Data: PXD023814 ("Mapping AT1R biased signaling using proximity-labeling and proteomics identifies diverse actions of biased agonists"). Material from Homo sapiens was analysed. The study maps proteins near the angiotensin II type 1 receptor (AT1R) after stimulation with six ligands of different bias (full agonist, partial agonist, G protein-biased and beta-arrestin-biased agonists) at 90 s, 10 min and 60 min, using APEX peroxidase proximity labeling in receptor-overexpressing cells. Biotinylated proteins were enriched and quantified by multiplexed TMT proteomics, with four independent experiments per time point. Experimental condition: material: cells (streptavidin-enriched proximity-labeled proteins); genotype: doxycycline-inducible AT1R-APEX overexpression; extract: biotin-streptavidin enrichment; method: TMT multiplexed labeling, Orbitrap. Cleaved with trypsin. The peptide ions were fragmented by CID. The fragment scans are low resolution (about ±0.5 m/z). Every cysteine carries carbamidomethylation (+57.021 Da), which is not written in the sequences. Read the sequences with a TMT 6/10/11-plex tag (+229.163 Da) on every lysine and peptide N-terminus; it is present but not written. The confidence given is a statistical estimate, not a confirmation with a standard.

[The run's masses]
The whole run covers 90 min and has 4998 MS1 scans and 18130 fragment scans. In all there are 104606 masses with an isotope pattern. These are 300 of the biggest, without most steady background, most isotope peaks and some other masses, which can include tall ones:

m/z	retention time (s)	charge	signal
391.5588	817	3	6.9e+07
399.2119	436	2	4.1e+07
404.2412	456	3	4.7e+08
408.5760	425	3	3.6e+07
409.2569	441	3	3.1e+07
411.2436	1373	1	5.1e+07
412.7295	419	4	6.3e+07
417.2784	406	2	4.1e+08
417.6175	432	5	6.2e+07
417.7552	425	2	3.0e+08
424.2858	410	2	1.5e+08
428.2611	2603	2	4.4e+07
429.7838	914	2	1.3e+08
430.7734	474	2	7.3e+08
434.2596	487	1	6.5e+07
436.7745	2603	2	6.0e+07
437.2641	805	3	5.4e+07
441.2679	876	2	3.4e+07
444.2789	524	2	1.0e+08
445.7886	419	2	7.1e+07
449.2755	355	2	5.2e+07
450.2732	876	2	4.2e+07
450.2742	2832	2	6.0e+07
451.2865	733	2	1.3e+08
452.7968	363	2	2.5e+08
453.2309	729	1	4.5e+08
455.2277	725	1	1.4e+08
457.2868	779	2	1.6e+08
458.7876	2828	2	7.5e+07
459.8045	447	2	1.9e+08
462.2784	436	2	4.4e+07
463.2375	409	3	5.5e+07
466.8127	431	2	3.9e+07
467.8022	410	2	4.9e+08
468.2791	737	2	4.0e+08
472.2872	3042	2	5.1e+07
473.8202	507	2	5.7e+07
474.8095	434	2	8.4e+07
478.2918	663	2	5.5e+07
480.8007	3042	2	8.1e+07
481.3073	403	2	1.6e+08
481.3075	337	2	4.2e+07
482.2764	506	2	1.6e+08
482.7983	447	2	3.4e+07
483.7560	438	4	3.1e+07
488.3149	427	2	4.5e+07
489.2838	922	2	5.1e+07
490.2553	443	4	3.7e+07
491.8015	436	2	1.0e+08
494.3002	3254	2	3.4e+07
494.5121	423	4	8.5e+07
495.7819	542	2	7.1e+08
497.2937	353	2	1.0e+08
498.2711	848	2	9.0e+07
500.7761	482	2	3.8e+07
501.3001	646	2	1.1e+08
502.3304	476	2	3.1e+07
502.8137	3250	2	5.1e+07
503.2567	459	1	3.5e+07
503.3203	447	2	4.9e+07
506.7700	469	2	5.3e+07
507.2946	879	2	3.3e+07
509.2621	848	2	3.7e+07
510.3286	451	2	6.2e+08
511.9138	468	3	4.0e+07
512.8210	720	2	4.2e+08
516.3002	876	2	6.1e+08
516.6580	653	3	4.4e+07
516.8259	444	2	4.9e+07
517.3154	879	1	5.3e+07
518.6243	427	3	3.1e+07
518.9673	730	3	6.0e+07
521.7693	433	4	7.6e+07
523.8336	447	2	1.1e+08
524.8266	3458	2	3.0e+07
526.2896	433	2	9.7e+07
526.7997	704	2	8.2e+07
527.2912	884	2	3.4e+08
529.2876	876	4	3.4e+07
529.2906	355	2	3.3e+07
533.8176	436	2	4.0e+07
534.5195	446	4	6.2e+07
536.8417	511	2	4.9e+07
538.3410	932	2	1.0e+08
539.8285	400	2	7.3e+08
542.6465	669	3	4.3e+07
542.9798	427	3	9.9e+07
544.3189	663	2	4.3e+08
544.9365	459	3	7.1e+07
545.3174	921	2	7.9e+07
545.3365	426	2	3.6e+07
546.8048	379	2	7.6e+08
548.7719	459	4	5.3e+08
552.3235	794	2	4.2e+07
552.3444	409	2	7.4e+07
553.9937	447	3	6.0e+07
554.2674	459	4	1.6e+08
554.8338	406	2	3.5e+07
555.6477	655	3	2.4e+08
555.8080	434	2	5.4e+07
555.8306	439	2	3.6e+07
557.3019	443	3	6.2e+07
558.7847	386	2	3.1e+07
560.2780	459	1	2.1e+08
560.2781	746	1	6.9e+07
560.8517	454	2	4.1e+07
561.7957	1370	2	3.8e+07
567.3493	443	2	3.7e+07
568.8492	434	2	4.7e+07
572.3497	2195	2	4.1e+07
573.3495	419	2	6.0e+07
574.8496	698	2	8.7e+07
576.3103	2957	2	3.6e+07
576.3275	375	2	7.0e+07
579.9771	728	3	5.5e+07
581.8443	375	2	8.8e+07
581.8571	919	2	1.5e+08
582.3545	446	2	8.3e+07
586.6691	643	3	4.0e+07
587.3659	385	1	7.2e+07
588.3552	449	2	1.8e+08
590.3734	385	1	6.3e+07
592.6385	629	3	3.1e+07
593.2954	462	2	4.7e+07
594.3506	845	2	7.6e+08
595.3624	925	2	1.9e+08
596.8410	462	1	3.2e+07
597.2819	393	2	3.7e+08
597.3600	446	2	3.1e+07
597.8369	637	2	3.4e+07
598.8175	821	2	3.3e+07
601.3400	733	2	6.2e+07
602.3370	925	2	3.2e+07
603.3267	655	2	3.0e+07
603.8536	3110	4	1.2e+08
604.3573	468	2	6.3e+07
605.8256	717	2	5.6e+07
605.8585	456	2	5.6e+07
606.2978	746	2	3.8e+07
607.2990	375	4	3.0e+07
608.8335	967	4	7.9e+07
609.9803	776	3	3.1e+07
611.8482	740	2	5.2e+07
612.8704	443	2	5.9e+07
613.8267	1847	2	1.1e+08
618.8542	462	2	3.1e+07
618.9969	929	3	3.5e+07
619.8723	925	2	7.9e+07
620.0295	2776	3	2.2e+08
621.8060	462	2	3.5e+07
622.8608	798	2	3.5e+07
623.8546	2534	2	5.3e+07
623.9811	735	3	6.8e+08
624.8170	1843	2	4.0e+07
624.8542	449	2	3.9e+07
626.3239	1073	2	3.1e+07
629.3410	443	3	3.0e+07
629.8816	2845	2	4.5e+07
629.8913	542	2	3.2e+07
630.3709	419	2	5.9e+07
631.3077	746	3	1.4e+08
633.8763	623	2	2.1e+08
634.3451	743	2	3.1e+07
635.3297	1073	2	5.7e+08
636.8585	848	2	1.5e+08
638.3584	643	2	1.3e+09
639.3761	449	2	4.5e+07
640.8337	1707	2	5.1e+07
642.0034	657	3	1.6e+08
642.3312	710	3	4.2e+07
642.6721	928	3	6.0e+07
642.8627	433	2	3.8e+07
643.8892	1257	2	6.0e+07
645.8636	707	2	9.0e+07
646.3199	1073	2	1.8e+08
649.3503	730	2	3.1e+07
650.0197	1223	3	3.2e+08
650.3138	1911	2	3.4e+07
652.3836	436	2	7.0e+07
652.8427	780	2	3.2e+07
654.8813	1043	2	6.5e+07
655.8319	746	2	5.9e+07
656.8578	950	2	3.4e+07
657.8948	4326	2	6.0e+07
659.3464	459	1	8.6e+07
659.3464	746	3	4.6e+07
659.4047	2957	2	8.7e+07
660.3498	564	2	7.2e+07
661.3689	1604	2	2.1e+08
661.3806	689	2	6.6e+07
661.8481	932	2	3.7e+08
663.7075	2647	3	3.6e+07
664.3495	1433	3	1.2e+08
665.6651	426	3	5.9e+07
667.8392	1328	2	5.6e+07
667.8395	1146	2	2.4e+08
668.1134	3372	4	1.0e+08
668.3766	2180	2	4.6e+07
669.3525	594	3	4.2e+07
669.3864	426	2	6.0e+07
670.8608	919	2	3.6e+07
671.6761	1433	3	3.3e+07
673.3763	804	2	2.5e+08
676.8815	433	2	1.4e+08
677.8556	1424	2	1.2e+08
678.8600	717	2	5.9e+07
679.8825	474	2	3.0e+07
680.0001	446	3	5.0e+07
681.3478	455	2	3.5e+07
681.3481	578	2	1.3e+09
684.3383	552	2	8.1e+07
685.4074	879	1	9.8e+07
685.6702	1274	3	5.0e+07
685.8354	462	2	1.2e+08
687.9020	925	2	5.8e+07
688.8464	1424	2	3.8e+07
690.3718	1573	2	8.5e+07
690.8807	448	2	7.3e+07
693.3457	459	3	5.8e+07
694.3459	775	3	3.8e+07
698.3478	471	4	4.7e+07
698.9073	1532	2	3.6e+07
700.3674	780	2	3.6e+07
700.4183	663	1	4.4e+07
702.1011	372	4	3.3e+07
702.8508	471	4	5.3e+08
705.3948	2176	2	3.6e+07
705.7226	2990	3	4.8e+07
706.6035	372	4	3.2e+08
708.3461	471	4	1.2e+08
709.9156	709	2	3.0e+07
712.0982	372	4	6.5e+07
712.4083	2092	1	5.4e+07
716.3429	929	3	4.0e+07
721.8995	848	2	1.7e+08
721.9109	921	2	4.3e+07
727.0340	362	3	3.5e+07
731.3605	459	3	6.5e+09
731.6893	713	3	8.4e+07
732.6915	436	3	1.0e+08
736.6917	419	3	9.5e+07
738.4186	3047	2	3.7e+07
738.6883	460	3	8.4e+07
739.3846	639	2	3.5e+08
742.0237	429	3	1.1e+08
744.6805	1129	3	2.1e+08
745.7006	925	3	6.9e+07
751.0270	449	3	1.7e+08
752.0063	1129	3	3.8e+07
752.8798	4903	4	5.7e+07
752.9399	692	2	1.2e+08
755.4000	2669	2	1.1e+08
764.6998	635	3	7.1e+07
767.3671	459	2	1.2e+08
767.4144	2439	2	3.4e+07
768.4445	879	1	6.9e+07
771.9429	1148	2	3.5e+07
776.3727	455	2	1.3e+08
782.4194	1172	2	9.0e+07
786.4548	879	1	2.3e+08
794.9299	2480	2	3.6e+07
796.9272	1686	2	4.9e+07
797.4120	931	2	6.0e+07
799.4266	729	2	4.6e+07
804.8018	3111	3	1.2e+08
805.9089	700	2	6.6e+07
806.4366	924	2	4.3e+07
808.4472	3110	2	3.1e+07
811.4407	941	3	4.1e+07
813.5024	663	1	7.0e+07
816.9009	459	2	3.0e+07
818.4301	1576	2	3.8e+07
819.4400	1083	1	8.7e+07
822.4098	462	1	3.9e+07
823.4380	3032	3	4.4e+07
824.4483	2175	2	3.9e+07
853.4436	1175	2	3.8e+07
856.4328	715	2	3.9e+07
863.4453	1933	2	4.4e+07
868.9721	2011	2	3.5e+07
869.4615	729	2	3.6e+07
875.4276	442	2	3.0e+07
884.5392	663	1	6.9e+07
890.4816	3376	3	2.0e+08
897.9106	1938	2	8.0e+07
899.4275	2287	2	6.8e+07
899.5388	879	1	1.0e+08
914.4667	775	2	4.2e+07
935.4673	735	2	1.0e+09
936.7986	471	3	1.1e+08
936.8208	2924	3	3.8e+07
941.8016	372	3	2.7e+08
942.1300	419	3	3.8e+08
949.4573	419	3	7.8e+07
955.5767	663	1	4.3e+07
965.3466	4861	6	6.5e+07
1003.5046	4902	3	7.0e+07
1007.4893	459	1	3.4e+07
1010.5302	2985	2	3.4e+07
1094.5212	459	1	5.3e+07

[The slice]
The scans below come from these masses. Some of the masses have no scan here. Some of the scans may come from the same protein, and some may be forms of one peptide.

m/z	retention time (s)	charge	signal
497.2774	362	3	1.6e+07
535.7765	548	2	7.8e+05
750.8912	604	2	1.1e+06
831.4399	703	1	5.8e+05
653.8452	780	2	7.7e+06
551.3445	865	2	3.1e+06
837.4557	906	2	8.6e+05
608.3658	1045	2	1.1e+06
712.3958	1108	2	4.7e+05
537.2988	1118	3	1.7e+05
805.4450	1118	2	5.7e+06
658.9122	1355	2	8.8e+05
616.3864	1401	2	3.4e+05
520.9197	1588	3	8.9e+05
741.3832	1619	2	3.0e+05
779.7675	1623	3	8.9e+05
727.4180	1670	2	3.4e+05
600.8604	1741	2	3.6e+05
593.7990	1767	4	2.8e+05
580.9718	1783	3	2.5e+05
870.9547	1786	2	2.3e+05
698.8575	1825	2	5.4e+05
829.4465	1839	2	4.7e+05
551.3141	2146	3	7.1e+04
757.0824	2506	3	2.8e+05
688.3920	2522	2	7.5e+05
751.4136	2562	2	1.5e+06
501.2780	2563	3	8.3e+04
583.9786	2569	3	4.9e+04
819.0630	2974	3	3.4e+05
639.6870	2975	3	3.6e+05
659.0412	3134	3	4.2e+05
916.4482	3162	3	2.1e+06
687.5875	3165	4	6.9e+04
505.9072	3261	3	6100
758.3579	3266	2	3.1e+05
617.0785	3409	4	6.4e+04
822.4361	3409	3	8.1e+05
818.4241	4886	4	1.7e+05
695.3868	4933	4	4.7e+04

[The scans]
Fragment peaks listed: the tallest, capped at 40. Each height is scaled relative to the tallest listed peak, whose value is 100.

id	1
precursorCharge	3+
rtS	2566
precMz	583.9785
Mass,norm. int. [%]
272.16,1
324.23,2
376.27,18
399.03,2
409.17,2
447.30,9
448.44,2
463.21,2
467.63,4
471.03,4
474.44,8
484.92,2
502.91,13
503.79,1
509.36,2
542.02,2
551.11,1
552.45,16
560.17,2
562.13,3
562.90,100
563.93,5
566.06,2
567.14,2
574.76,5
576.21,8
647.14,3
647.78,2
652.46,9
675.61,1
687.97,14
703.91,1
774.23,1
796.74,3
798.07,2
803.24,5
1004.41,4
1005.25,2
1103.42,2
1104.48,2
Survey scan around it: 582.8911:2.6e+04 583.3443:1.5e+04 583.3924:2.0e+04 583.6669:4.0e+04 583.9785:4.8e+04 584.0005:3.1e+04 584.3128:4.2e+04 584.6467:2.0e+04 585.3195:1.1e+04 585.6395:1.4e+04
Best match: WDECIAVAEAK, probability 0.99
Marked peaks: 324.23 y4²⁺, 376.27 y1, 409.17 y6²⁺, 447.30 y2, 448.44 y2 M+1, 467.63 b5²⁺, 502.91 b6²⁺, 552.45 b7²⁺, 576.21 y3, 652.46 b9²⁺, 687.97 b10²⁺, 803.24 b4-NH3, 1004.41 b6, 1005.25 b6 M+1

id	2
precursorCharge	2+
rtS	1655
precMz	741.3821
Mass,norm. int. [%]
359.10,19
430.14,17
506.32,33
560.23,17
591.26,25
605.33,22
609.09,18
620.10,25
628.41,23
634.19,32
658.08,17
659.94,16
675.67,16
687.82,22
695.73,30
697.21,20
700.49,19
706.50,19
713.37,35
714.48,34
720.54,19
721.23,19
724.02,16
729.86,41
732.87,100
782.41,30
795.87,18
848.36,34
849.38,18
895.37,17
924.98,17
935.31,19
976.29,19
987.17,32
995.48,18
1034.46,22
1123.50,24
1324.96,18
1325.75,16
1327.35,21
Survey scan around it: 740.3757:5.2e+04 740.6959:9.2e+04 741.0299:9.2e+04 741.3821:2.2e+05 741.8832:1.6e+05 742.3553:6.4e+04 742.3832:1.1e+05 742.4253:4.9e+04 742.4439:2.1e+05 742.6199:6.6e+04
Best match: EFVNESVSWR, probability 0.99
Marked peaks: 359.10 b1, 430.14 y3-H2O or y7-H2O²⁺, 506.32 b2, 605.33 b3, 634.19 y5, 848.36 b5, 849.38 b5 M+1, 935.31 b6, 976.29 y8, 1034.46 b7, 1123.50 y9

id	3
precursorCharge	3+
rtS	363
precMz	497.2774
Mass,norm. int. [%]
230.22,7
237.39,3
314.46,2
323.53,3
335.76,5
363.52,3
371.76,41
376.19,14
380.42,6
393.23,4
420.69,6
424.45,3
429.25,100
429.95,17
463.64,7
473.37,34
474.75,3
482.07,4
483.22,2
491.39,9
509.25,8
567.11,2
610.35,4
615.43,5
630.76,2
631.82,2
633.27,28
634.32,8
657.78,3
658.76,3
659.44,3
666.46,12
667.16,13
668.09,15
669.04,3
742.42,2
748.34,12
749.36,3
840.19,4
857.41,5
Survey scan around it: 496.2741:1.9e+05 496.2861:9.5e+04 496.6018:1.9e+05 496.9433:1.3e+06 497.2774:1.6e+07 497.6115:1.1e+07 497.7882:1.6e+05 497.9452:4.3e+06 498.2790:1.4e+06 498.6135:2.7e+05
Best match: RIQDDCPK, probability 0.99
Marked peaks: 371.76 b4²⁺, 376.19 y1, 429.25 b5²⁺, 473.37 y2, 491.39 parent-H2O³⁺, 509.25 b6²⁺, 610.35 b3-NH3, 633.27 y3, 634.32 y3 M+1, 742.42 b4, 748.34 y4, 749.36 y4 M+1, 857.41 b5

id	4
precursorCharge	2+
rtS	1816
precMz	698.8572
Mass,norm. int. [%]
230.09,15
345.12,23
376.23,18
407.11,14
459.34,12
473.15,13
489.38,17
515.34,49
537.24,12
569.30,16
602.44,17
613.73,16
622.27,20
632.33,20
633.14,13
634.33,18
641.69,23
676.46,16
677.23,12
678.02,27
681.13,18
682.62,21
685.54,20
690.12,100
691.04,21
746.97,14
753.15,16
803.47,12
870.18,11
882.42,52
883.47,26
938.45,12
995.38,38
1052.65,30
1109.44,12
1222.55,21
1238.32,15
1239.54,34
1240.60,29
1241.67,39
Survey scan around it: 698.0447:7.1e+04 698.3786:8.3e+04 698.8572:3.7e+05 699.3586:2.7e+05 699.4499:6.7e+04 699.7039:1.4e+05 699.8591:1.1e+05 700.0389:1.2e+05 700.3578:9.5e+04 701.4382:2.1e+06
Best match: DNYMEILNR, probability 0.99
Marked peaks: 345.12 b1, 459.34 b2, 515.34 y4, 622.27 b3, 690.12 parent-H2O²⁺, 882.42 b5, 883.47 b5 M+1, 938.45 y7, 995.38 b6, 1052.65 y8, 1222.55 b8

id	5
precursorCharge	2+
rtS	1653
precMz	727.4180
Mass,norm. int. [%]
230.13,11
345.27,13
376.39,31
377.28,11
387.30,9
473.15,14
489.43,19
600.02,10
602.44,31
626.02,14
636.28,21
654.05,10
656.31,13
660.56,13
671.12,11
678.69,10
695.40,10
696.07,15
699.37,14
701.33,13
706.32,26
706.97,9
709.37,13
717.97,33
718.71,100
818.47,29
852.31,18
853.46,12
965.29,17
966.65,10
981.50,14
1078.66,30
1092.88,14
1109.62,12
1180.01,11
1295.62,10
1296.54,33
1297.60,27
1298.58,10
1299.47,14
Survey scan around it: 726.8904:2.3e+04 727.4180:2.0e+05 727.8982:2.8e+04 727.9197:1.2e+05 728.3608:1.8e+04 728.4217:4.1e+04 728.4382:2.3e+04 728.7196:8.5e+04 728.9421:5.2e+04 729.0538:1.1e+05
Best match: DQYSELLK, probability 0.99
Marked peaks: 345.27 b1, 376.39 y1, 377.28 y1 M+1, 473.15 b2, 489.43 y2, 602.44 y3, 636.28 b3, 706.32 b4-NH3, 718.71 parent-H2O²⁺, 818.47 y5, 852.31 b5, 853.46 b5 M+1, 965.29 b6, 981.50 y6, 1078.66 b7, 1109.62 y7

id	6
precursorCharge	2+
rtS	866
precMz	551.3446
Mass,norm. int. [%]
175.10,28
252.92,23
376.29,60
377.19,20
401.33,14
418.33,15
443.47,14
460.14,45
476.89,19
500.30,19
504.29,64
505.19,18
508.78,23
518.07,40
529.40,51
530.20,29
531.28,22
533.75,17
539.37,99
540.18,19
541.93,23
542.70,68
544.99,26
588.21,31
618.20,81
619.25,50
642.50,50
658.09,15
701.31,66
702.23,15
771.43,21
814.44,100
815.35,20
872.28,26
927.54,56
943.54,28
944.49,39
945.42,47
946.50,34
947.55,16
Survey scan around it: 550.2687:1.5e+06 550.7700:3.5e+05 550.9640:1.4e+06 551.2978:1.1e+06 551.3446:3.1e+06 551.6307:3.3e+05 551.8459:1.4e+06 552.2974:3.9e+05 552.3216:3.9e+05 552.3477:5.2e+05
Best match: TEQLIIR, probability 0.99
Marked peaks: 175.10 y1, 401.33 y3, 460.14 b2, 542.70 parent-H2O²⁺, 588.21 b3, 642.50 y5, 701.31 b4, 702.23 b4 M+1, 771.43 y6, 814.44 b5, 815.35 b5 M+1, 927.54 b6

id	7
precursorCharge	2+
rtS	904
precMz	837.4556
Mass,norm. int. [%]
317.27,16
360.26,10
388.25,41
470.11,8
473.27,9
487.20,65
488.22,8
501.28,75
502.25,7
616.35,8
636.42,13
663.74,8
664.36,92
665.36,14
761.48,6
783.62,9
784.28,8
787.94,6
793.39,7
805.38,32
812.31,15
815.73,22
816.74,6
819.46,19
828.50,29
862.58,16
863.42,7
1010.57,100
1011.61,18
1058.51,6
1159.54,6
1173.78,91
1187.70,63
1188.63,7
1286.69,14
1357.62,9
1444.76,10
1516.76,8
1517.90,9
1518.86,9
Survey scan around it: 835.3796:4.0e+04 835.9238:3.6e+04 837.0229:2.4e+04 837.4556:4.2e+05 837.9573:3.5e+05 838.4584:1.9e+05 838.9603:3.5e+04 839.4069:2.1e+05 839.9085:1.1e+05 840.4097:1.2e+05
Best match: SAIYPTPVEPSQR, probability 0.99
Marked peaks: 317.27 b1, 360.26 a2, 388.25 b2, 470.11 y4-NH3, 473.27 a3, 487.20 y4, 488.22 y4 M+1, 501.28 b3, 502.25 b3 M+1, 616.35 y5, 636.42 a4, 664.36 b4, 665.36 b4 M+1, 761.48 b5, 812.31 y7, 828.50 parent-H2O²⁺, 862.58 b6, 863.42 b6 M+1, 1010.57 y9, 1011.61 y9 M+1, 1058.51 b8, 1159.54 a9, 1173.78 y10, 1187.70 b9, 1188.63 b9 M+1, 1286.69 y11, 1357.62 y12

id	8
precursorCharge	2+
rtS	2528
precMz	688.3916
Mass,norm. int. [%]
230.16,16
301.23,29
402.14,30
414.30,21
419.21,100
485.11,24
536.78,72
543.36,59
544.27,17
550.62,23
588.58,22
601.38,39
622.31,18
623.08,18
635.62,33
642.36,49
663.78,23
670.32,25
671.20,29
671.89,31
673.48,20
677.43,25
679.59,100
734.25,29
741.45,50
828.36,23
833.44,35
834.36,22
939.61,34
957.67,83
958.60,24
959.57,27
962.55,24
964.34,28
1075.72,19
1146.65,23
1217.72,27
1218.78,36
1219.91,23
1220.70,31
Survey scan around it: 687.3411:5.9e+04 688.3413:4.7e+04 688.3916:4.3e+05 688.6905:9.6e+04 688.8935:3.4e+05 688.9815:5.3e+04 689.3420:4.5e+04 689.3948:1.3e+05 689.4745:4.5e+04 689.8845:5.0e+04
Best match: ALEVVSEPFR, probability 0.99
Marked peaks: 301.23 b1, 402.14 y3-NH3, 414.30 b2, 419.21 y3, 543.36 b3, 544.27 b3 M+1, 642.36 b4, 679.59 parent-H2O²⁺, 734.25 y6, 741.45 b5, 828.36 b6, 833.44 y7, 834.36 y7 M+1, 939.61 b7-H2O, 957.67 b7, 958.60 b7 M+1, 962.55 y8, 1075.72 y9

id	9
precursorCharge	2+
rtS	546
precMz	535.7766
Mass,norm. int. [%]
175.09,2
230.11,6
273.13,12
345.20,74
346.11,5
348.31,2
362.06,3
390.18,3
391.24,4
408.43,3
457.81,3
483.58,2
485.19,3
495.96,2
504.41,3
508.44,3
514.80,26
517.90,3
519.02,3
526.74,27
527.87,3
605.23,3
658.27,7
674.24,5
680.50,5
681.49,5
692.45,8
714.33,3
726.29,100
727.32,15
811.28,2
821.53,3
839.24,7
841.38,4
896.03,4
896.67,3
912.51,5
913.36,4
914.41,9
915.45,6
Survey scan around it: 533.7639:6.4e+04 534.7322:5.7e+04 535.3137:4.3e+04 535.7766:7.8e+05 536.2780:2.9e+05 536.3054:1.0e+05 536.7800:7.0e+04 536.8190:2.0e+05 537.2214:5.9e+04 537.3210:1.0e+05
Best match: DPYSFGR, probability 0.95
Marked peaks: 175.09 y1, 345.20 b1, 362.06 y3-NH3, 526.74 parent-H2O²⁺, 605.23 b3, 674.24 b4-H2O, 692.45 b4, 726.29 y6, 727.32 y6 M+1, 839.24 b5

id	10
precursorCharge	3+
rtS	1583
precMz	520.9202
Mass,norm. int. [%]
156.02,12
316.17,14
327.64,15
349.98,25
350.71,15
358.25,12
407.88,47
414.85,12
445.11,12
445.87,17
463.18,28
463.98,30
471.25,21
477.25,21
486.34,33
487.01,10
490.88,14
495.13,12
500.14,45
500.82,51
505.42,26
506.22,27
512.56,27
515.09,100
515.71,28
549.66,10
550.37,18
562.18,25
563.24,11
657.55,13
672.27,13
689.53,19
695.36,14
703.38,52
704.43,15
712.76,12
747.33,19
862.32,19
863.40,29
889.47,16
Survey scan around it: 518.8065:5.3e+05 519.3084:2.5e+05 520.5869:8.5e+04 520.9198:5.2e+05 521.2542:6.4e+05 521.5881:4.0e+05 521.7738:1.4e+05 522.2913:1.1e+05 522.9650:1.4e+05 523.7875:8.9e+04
Best match: QIFEDHVFCH, probability 0.99
Marked peaks: 156.02 y1, 316.17 y2, 349.98 y5²⁺, 358.25 b1, 407.88 y6²⁺, 445.11 y3-H2O, 463.18 y3, 471.25 b2, 500.14 b6²⁺, 515.09 parent-H2O³⁺, 549.66 b7²⁺, 562.18 y4, 563.24 y4 M+1, 703.38 b9²⁺, 747.33 b4, 862.32 b5

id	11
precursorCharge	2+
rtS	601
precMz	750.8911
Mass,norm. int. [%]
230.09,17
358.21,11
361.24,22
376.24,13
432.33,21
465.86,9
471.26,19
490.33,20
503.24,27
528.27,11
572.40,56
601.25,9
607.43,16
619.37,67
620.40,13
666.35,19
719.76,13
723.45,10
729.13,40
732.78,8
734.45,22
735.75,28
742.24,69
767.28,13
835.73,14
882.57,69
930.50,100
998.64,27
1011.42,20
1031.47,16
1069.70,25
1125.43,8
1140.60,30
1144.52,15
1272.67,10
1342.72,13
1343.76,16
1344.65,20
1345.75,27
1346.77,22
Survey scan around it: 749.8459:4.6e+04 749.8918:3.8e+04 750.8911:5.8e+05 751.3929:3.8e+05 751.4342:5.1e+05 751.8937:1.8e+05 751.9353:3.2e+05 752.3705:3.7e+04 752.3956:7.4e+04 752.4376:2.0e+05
Best match: MAAYTDEGGK, probability 0.99
Marked peaks: 358.21 y1-H2O, 361.24 b1, 376.24 y1, 432.33 b2, 490.33 y3, 503.24 b3, 619.37 y4, 620.40 y4 M+1, 666.35 b4, 734.45 y5, 742.24 parent-H2O²⁺, 767.28 b5, 882.57 b6, 998.64 y7, 1011.42 b7, 1069.70 y8, 1125.43 b9, 1140.60 y9

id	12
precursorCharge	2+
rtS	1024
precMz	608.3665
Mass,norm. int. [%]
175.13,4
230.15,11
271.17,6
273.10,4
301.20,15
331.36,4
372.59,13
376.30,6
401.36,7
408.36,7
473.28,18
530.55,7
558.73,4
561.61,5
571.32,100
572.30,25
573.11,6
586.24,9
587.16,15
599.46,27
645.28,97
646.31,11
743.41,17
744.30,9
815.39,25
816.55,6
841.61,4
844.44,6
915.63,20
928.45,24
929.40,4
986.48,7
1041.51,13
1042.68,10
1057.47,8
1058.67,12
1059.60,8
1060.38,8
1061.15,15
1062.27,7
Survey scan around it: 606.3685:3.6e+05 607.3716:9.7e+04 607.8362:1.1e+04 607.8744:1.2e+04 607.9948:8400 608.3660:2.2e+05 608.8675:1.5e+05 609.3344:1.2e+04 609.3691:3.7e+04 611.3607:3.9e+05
Best match: GDAATIVALR, probability 0.45
Marked peaks: 175.13 y1, 271.17 y2-NH3, 473.28 b3, 571.32 y5, 572.30 y5 M+1, 599.46 parent-H2O²⁺, 645.28 b5, 646.31 b5 M+1, 743.41 y7, 744.30 y7 M+1, 928.45 b8, 1041.51 b9, 1042.68 b9 M+1

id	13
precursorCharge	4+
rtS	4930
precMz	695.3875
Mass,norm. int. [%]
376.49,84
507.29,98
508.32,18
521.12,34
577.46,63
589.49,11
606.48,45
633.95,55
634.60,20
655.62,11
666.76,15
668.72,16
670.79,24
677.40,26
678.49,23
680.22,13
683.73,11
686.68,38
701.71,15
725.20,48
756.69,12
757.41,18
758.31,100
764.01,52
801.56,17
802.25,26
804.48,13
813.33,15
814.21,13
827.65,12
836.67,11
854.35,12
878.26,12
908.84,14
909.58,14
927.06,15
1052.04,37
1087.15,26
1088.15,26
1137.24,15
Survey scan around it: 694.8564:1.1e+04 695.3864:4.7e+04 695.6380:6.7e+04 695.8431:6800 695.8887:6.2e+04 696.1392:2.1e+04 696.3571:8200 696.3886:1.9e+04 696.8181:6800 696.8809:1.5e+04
Best match: VQLNIQDLLQMQYEGVAVMK, probability 0.90
Marked peaks: 376.49 y1, 507.29 y2, 508.32 y2 M+1, 577.46 b8²⁺, 606.48 y3, 633.95 b9²⁺, 677.40 y4, 804.48 y12-H2O²⁺, 813.33 y12²⁺, 827.65 b12²⁺, 1052.04 b16²⁺, 1087.15 b17²⁺

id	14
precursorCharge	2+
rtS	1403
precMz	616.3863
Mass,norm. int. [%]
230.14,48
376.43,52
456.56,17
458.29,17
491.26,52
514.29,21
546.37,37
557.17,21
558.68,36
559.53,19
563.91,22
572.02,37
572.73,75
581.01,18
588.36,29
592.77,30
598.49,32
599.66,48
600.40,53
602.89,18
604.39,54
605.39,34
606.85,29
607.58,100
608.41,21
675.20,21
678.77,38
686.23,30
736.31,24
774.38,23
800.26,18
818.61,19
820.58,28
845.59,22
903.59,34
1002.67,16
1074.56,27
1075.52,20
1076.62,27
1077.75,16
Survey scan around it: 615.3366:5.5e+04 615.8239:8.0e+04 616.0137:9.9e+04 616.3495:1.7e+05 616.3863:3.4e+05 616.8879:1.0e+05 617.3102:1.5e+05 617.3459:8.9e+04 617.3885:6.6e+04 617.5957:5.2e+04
Best match: VEVEIGK, probability 0.95
Marked peaks: 376.43 y1, 458.29 b2, 546.37 y3, 557.17 b3, 607.58 parent-H2O²⁺, 675.20 y4, 686.23 b4, 774.38 y5, 903.59 y6

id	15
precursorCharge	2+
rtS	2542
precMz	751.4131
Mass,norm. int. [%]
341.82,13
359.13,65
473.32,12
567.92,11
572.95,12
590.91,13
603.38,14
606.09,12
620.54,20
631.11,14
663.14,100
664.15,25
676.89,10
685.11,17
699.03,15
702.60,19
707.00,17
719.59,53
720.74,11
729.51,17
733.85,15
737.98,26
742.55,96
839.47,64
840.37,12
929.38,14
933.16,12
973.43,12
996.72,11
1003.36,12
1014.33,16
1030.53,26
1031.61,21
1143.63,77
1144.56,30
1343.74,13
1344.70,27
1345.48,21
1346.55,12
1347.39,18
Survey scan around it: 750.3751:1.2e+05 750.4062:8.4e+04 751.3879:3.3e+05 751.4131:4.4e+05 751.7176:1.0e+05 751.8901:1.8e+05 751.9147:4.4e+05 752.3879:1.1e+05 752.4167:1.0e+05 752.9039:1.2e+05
Best match: EIGPFQLEPSR, probability 0.99
Marked peaks: 359.13 y3 or b1, 729.51 y6, 742.55 parent-H2O²⁺, 973.43 y8, 996.72 b7-H2O, 1030.53 y9, 1031.61 y9 M+1, 1143.63 y10, 1144.56 y10 M+1

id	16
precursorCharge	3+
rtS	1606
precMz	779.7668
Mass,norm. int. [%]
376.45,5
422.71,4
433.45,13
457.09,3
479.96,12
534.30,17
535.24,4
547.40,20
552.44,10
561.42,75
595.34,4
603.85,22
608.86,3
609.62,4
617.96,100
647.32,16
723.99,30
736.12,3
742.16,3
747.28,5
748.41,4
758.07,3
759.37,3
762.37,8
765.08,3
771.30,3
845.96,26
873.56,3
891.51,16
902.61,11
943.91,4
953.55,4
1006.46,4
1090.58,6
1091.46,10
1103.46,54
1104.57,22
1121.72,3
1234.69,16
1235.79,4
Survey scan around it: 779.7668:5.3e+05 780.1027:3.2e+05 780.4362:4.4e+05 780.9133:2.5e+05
Best match: KQENYIPDEDLTGK, probability 0.99
Marked peaks: 422.71 b3²⁺, 433.45 y2, 479.96 b4²⁺, 534.30 y3, 535.24 y3 M+1, 552.44 y8²⁺, 561.42 b5²⁺, 608.86 y9²⁺, 617.96 b6²⁺, 647.32 y4, 723.99 b8²⁺, 747.28 y11²⁺, 762.37 y5, 845.96 b10²⁺, 873.56 y6-H2O, 891.51 y6, 902.61 b11²⁺, 1006.46 y7, 1103.46 y8, 1104.57 y8 M+1, 1121.72 b5, 1234.69 b6, 1235.79 b6 M+1

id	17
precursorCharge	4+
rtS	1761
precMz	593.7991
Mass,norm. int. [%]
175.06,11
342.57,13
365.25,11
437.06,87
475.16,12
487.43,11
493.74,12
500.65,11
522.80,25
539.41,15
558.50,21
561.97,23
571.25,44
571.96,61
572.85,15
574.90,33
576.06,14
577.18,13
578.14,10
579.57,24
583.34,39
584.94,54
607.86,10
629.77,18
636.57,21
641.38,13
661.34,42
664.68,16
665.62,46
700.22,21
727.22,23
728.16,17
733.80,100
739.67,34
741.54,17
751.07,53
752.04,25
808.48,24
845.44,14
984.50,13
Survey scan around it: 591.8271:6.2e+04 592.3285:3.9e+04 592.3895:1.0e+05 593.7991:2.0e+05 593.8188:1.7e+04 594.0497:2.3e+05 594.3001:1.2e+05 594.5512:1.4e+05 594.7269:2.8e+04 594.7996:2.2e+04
Best match: RGTGGVDTAAVGGVFDVSNADR and a sodium ion in place of a proton (+21.982 Da), position not fixed by the fragments, probability 0.90
Marked peaks: 175.06 y1, 437.06 b7²⁺, 475.16 y4, 487.43 b8²⁺, 522.80 b9²⁺ or y9²⁺, 558.50 b10²⁺, 579.57 y11²⁺, 583.34 b4-H2O, 607.86 b11²⁺, 629.77 y12²⁺, 636.57 b12²⁺, 641.38 b5-NH3, 661.34 y6, 664.68 y13²⁺ or b13²⁺, 700.22 y14²⁺, 751.07 y15²⁺, 808.48 y16²⁺

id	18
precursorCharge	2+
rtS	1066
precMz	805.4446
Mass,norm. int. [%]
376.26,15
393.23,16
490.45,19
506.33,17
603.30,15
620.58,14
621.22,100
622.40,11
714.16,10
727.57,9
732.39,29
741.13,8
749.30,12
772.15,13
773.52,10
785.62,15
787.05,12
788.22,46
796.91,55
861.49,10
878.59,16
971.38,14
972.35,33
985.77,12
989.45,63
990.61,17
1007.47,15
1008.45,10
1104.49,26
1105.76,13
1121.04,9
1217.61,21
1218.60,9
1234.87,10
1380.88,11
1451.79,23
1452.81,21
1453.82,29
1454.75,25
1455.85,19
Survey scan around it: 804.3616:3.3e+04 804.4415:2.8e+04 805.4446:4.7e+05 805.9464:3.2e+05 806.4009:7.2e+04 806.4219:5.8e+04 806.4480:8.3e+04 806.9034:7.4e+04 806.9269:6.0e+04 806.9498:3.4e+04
Best match: YIDQEELNK, probability 0.99
Marked peaks: 376.26 y1, 393.23 b1, 490.45 y2, 506.33 b2, 603.30 b3-H2O or y3, 621.22 b3, 622.40 b3 M+1, 732.39 y4, 749.30 b4, 861.49 y5, 989.45 y6, 990.61 y6 M+1, 1007.47 b6, 1008.45 b6 M+1, 1104.49 y7, 1217.61 y8, 1218.60 y8 M+1

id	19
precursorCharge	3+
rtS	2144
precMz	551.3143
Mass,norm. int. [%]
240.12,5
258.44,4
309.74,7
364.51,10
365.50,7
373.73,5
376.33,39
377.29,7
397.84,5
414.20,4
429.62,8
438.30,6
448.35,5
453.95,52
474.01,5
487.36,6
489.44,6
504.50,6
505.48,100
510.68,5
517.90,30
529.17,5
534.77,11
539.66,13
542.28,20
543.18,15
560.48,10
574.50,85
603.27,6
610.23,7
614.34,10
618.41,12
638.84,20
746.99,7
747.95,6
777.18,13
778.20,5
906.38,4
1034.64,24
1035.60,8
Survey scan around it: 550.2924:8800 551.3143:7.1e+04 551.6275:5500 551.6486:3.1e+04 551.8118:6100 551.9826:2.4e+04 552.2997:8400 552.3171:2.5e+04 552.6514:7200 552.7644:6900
Best match: LAEAYEQIEK, probability 0.99
Marked peaks: 309.74 y3²⁺, 373.73 y4²⁺, 376.33 y1, 377.29 y1 M+1, 414.20 b2, 438.30 y5²⁺, 453.95 b6²⁺, 487.36 y2-H2O, 505.48 y2, 517.90 b7²⁺, 574.50 b8²⁺, 614.34 b4, 618.41 y3, 638.84 b9²⁺, 906.38 b6, 1034.64 b7, 1035.60 b7 M+1

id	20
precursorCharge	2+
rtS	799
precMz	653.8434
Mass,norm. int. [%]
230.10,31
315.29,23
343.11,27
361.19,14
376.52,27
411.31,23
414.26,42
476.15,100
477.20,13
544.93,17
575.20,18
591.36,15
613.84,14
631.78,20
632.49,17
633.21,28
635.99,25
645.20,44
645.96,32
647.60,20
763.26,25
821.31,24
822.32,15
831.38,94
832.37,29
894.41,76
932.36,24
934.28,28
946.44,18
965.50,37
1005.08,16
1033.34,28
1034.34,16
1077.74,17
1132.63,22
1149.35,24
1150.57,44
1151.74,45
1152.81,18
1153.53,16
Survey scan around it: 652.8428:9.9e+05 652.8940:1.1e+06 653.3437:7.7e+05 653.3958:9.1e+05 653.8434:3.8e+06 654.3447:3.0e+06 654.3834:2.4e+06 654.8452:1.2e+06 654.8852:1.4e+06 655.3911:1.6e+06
Best match: MDCQGLVVR, probability 0.99
Marked peaks: 361.19 b1, 476.15 b2, 477.20 b2 M+1, 635.99 b3, 645.20 parent-H2O²⁺, 821.31 b5, 822.32 b5 M+1, 831.38 y7, 832.37 y7 M+1, 934.28 b6, 946.44 y8, 1033.34 b7, 1034.34 b7 M+1, 1132.63 b8

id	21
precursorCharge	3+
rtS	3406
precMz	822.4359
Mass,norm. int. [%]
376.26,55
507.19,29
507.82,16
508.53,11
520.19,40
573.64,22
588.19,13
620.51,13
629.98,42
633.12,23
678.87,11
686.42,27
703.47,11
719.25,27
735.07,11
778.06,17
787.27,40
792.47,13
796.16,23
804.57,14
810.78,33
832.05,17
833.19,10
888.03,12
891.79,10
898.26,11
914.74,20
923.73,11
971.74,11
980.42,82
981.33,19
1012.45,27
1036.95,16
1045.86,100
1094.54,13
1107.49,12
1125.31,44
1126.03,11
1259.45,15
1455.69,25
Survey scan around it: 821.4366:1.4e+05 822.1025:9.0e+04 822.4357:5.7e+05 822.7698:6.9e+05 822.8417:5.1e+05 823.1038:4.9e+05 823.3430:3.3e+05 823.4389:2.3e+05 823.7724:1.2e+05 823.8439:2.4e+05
Best match: GNEATEGSGLLLNSTGDLMK, probability 0.90
Marked peaks: 376.26 y1, 507.19 y2, 573.64 b10²⁺, 620.51 y3, 629.98 b11²⁺, 686.42 b12²⁺, 778.06 b14-H2O²⁺, 787.27 b14²⁺, 792.47 y5, 923.73 b17²⁺, 980.42 y7, 981.33 y7 M+1, 1045.86 b19²⁺, 1094.54 y8

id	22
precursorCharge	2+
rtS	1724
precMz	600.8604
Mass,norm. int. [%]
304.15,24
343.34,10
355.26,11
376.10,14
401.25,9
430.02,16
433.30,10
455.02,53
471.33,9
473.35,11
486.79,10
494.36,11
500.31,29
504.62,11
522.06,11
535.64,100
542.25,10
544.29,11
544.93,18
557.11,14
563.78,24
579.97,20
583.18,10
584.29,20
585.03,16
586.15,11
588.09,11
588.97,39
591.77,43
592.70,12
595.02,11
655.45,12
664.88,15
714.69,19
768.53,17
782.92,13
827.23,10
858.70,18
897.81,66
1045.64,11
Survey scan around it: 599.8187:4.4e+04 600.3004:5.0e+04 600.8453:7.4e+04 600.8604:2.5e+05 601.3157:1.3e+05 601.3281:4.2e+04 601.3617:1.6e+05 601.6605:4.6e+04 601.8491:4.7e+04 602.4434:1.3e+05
Best match: LQLAIEER, probability 0.99
Marked peaks: 304.15 y2, 343.34 b1, 430.02 y7²⁺, 433.30 y3, 471.33 b2, 584.29 b3, 591.77 parent-H2O²⁺, 655.45 b4, 768.53 b5, 858.70 y7, 897.81 b6

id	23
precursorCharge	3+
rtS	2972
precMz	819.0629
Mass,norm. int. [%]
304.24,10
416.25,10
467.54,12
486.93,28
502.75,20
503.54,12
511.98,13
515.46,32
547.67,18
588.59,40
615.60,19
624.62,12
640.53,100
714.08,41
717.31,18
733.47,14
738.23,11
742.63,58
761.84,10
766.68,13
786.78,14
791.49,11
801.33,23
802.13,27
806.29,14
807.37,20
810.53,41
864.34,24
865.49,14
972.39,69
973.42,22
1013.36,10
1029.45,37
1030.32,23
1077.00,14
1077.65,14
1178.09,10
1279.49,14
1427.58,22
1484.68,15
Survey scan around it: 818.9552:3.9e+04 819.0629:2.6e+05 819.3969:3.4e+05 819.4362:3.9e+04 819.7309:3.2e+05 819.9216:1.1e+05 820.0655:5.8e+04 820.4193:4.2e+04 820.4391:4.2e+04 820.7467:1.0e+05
Best match: MFQEVSAADAFGPGTEGQVER, probability 0.90
Marked peaks: 304.24 y2, 486.93 y9²⁺, 515.46 y10²⁺, 588.59 y11²⁺, 624.62 y12²⁺, 640.53 b10²⁺, 714.08 b11²⁺, 717.31 y6, 733.47 b12-H2O²⁺, 742.63 b12²⁺, 801.33 y7-NH3, 810.53 b14-H2O²⁺, 864.34 b5, 865.49 b5 M+1, 972.39 y9, 973.42 y9 M+1, 1029.45 y10, 1030.32 y10 M+1, 1077.00 b19²⁺, 1279.49 b10

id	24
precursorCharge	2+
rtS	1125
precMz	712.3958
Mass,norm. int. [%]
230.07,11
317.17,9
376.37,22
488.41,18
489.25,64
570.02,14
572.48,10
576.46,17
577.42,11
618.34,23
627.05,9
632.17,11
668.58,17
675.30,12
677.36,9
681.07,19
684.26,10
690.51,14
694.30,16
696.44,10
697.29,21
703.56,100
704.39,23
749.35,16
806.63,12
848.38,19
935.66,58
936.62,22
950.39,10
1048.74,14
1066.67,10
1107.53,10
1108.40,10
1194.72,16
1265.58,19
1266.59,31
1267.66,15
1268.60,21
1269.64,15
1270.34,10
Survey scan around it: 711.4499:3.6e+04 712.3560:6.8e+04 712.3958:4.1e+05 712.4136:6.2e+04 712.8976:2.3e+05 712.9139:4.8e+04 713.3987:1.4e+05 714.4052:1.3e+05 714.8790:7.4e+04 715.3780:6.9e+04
Best match: SGDEMVSLK, probability 0.99
Marked peaks: 317.17 b1, 376.37 y1, 489.25 b3 or y2, 576.46 y3, 618.34 b4, 675.30 y4, 703.56 parent-H2O²⁺, 749.35 b5, 806.63 y5, 848.38 b6, 935.66 y6, 936.62 y6 M+1, 1048.74 b8, 1107.53 y8

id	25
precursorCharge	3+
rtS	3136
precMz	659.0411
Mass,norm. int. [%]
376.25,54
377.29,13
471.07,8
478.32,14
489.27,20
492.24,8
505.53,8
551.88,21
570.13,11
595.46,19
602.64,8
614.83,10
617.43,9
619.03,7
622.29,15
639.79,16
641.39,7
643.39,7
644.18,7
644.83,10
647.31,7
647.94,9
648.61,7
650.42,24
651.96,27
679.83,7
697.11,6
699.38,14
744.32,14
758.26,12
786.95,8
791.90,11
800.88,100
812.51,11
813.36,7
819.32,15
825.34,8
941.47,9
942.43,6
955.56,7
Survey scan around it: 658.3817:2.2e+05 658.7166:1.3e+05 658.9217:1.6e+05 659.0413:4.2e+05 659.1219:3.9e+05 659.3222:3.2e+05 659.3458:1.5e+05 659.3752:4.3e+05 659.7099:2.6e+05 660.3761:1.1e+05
Best match: LQEVLQSESDQLK, probability 0.99
Marked peaks: 376.25 y1, 377.29 y1 M+1, 489.27 y2, 617.43 y3, 622.29 b9²⁺, 699.38 b4, 800.88 b12²⁺, 812.51 b5, 813.36 b5 M+1, 819.32 y5

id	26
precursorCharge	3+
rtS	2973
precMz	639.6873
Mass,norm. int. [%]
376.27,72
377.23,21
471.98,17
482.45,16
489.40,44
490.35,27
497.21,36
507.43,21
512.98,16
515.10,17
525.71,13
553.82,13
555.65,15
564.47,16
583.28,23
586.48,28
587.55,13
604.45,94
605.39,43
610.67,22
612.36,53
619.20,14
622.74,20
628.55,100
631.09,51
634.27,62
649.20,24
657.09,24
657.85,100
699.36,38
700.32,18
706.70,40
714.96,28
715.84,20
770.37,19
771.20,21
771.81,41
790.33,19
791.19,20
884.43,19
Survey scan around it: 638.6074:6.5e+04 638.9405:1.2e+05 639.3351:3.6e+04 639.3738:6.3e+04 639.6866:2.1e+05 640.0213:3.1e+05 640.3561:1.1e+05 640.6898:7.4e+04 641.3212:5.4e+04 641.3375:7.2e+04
Best match: VGEAIANENWDLK, probability 0.99
Marked peaks: 376.27 y1, 377.23 y1 M+1, 489.40 y2, 507.43 b8²⁺, 564.47 b9²⁺, 586.48 b4 or y3-H2O, 604.45 y3, 605.39 y3 M+1, 699.36 b5, 700.32 b5 M+1, 714.96 b11²⁺, 771.81 b12²⁺

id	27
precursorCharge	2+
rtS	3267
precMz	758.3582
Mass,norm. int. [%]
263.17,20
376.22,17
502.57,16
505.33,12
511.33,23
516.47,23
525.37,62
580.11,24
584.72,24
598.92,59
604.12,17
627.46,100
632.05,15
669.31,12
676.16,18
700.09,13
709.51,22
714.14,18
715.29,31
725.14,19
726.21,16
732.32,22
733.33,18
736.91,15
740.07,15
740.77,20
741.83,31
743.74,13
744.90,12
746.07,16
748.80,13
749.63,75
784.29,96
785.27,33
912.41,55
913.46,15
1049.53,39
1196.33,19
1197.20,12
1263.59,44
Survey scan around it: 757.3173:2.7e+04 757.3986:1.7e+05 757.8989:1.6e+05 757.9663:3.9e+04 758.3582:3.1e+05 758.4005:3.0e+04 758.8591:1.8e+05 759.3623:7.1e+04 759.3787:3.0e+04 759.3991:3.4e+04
Best match: EYFDQHFGPF, probability 0.99
Marked peaks: 263.17 y2, 525.37 b6²⁺, 598.92 b7²⁺, 604.12 y5, 627.46 b8²⁺, 669.31 b3, 732.32 y6, 749.63 parent-H2O²⁺, 784.29 b4, 785.27 b4 M+1, 912.41 b5, 913.46 b5 M+1, 1049.53 b6, 1196.33 b7, 1197.20 b7 M+1

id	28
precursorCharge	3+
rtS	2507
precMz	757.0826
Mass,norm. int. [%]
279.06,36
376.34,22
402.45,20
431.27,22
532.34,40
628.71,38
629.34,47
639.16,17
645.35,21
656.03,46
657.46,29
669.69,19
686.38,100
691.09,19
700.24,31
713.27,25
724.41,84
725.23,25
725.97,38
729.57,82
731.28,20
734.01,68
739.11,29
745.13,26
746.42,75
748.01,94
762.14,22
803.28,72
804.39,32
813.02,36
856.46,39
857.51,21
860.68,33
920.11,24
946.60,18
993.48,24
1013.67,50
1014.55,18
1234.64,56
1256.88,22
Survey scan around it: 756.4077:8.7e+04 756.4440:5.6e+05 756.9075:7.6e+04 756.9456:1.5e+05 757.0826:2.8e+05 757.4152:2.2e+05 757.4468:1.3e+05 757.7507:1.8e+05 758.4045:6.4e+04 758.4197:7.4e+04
Best match: SNVSSVPLPAENVTITAGQR, probability 0.90
Marked peaks: 402.45 b6²⁺, 431.27 y4 or b2, 532.34 y5, 628.71 y12²⁺, 645.35 y6, 656.03 b11²⁺, 686.38 b5-H2O, 713.27 b12²⁺, 734.01 y14²⁺, 746.42 y7, 803.28 b6, 804.39 b6 M+1, 813.02 b14²⁺, 860.68 b15-H2O²⁺, 920.11 y18²⁺ or b16²⁺, 946.60 b17-H2O²⁺, 1013.67 b8, 1014.55 b8 M+1, 1256.88 y12

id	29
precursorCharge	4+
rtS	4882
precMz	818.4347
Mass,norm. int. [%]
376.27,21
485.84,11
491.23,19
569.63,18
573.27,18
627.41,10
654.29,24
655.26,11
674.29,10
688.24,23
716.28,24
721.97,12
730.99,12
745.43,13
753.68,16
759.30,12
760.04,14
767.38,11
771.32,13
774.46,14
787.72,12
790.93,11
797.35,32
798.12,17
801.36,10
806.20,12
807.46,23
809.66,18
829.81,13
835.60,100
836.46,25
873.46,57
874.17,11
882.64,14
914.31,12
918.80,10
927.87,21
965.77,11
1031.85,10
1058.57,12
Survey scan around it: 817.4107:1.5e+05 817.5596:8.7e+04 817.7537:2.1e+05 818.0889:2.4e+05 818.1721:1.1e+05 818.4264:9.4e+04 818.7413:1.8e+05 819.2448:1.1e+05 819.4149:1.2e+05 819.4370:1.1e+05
Best match: DLDFLHSVFQDQHLHTLLDLYDK, probability 0.99
Marked peaks: 376.27 y1, 485.84 b6²⁺, 491.23 y2, 573.27 b3, 654.29 y3, 655.26 y3 M+1, 767.38 y4, 797.35 b18³⁺, 835.60 b19³⁺, 873.46 b20³⁺

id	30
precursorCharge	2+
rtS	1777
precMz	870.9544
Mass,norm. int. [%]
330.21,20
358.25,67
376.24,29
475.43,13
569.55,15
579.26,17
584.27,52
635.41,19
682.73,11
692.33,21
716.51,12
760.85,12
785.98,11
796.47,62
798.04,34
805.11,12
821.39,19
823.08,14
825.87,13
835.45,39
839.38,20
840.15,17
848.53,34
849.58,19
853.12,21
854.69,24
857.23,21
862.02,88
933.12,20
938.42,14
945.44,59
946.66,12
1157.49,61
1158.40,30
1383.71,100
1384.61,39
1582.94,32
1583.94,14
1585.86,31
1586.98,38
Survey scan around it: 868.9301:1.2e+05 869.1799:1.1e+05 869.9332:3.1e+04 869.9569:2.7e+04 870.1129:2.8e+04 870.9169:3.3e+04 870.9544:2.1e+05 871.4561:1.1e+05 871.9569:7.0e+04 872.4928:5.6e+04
Best match: QPEPDFYCVK, probability 0.99
Marked peaks: 330.21 a1, 358.25 b1, 376.24 y1, 475.43 y2, 579.26 y7²⁺, 584.27 b3, 635.41 y3, 692.33 y9²⁺, 796.47 b5, 862.02 parent-H2O²⁺, 945.44 y5, 1157.49 y7, 1158.40 y7 M+1, 1383.71 y9, 1384.61 y9 M+1

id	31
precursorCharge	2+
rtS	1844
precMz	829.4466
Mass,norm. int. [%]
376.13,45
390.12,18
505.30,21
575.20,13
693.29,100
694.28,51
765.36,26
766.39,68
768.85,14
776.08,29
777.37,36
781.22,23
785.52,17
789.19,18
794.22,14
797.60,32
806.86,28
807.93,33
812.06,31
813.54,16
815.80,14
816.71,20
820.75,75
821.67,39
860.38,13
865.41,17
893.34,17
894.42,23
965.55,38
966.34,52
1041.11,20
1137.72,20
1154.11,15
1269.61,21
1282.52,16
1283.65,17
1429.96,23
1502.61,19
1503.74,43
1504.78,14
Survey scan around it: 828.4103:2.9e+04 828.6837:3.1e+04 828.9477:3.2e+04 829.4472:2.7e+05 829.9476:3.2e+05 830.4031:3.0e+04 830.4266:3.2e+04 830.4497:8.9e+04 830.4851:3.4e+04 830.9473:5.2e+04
Best match: CTSDTVFLEK, probability 0.99
Marked peaks: 376.13 y1, 390.12 b1, 505.30 y2, 693.29 b4, 694.28 b4 M+1, 765.36 y4, 794.22 b5, 820.75 parent-H2O²⁺, 865.41 a6, 893.34 b6, 965.55 y6, 1282.52 b9

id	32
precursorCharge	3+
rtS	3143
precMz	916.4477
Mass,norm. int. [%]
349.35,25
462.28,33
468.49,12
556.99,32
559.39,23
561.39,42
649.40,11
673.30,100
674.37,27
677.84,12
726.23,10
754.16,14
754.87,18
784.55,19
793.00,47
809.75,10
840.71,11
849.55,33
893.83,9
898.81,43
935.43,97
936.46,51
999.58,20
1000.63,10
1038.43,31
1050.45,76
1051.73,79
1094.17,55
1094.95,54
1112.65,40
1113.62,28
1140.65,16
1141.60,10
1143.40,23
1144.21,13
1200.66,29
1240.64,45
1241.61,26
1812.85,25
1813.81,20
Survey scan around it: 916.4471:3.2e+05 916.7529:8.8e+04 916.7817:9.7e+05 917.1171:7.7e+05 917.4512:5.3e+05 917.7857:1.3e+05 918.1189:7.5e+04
Best match: TDLNPDNLQGGDDLDPNYVLSSR, probability 0.99
Marked peaks: 349.35 y3, 462.28 y4, 468.49 y8²⁺, 556.99 b8²⁺, 559.39 b3, 561.39 y5, 649.40 b10²⁺, 673.30 b4, 674.37 b4 M+1, 677.84 b11²⁺, 726.23 y13²⁺ or b12-H2O²⁺, 754.16 y14²⁺, 793.00 b13²⁺, 809.75 y15-H2O²⁺ or y15-NH3²⁺, 840.71 b14-H2O²⁺, 849.55 b14²⁺, 935.43 y8, 936.46 y8 M+1, 999.58 b7, 1000.63 b7 M+1, 1038.43 y19²⁺, 1050.45 y9, 1094.17 b18²⁺, 1112.65 b8, 1113.62 b8 M+1, 1143.40 b19²⁺, 1240.64 b9, 1241.61 b9 M+1, 1812.85 b15, 1813.81 b15 M+1

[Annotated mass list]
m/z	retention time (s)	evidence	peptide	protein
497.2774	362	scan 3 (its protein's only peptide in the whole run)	RIQDDCPK	AGTR1 (rests on one peptide)
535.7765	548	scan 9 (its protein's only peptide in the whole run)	DPYSFGR	TMEM63A (rests on one peptide)
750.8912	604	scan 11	MAAYTDEGGK	IL6ST
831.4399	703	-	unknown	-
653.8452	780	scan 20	MDCQGLVVR	SH3BP4
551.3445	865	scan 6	TEQLIIR	NPC1
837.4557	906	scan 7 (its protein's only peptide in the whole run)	SAIYPTPVEPSQR	DOCK4 (rests on one peptide)
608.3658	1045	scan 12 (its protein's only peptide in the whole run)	GDAATIVALR (only a guess)	NACC2, if the peptide is right (rests on one peptide)
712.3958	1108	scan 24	SGDEMVSLK	HSP90AA1
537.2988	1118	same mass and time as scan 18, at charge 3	YIDQEELNK	HSP90AA1 (or a close relative)
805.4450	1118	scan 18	YIDQEELNK	HSP90AA1 (or a close relative)
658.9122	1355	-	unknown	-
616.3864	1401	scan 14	VEVEIGK	CNNM3
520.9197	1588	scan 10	QIFEDHVFCH	CALCOCO2
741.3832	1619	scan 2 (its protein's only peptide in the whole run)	EFVNESVSWR	N4BP1 (rests on one peptide)
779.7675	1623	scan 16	KQENYIPDEDLTGK	ZFYVE9
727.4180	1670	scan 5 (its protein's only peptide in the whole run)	DQYSELLK	EVI5 (rests on one peptide)
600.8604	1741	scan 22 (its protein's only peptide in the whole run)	LQLAIEER	MIPOL1 (rests on one peptide)
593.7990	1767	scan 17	RGTGGVDTAAVGGVFDVSNADR plus a sodium ion in place of a proton (+21.982 Da), site not determined	CKB
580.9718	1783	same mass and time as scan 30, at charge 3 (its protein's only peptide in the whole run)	QPEPDFYCVK	MINDY1 (rests on one peptide)
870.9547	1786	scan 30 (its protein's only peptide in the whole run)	QPEPDFYCVK	MINDY1 (rests on one peptide)
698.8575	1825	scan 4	DNYMEILNR	ATP11A
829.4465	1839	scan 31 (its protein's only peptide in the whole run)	CTSDTVFLEK	KDF1 (or a close relative) (rests on one peptide)
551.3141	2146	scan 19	LAEAYEQIEK	ATP11A
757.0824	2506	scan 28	SNVSSVPLPAENVTITAGQR	UBAP2L
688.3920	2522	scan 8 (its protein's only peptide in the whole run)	ALEVVSEPFR	PSMD2 (rests on one peptide)
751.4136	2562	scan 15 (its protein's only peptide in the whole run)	EIGPFQLEPSR	RBSN (rests on one peptide)
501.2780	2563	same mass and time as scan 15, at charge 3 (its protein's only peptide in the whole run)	EIGPFQLEPSR	RBSN (rests on one peptide)
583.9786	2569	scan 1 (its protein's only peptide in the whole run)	WDECIAVAEAK	IFT172 (rests on one peptide)
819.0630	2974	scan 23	MFQEVSAADAFGPGTEGQVER	IL6ST
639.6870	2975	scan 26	VGEAIANENWDLK	CTNNAL1
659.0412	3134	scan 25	LQEVLQSESDQLK	CENPE
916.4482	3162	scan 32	TDLNPDNLQGGDDLDPNYVLSSR	CKB
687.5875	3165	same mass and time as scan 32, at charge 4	TDLNPDNLQGGDDLDPNYVLSSR	CKB
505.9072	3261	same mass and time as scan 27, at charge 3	EYFDQHFGPF	NPC1
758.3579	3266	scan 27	EYFDQHFGPF	NPC1
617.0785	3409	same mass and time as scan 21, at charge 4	GNEATEGSGLLLNSTGDLMK	ZFYVE9
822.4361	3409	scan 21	GNEATEGSGLLLNSTGDLMK	ZFYVE9
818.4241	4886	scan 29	DLDFLHSVFQDQHLHTLLDLYDK	CASK
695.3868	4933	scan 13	VQLNIQDLLQMQYEGVAVMK	IQGAP2

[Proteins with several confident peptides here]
- Scans 4 and 19: 2 peptides of Phospholipid-transporting ATPase IH (ATP11A, P98196). These scans cover residues 530-538 and 642-651 of its 1134 residues.
- Scans 6 and 27: 2 peptides of NPC intracellular cholesterol transporter 1 (NPC1, O15118). These scans cover residues 393-402 and 405-411 of its 1278 residues.
- Scans 11 and 23: 2 peptides of Interleukin-6 receptor subunit beta (IL6ST, P40189). These scans cover residues 592-601 and 867-887 of its 918 residues.
- Scans 16 and 21: 2 peptides of Zinc finger FYVE domain-containing protein 9 (ZFYVE9, O95405). These scans cover residues 283-296 and 524-543 of its 1425 residues.
- Scans 17 and 32: 2 peptides of Creatine kinase B-type (CKB, P12277). These scans cover residues 108-130 and 320-341 of its 381 residues.
- Scans 18 and 24: 2 peptides of Heat shock protein HSP 90-alpha (HSP90AA1, P07900). These scans cover residues 284-292 and 470-478 of its 732 residues. 1 of the peptides could also come from a close relative.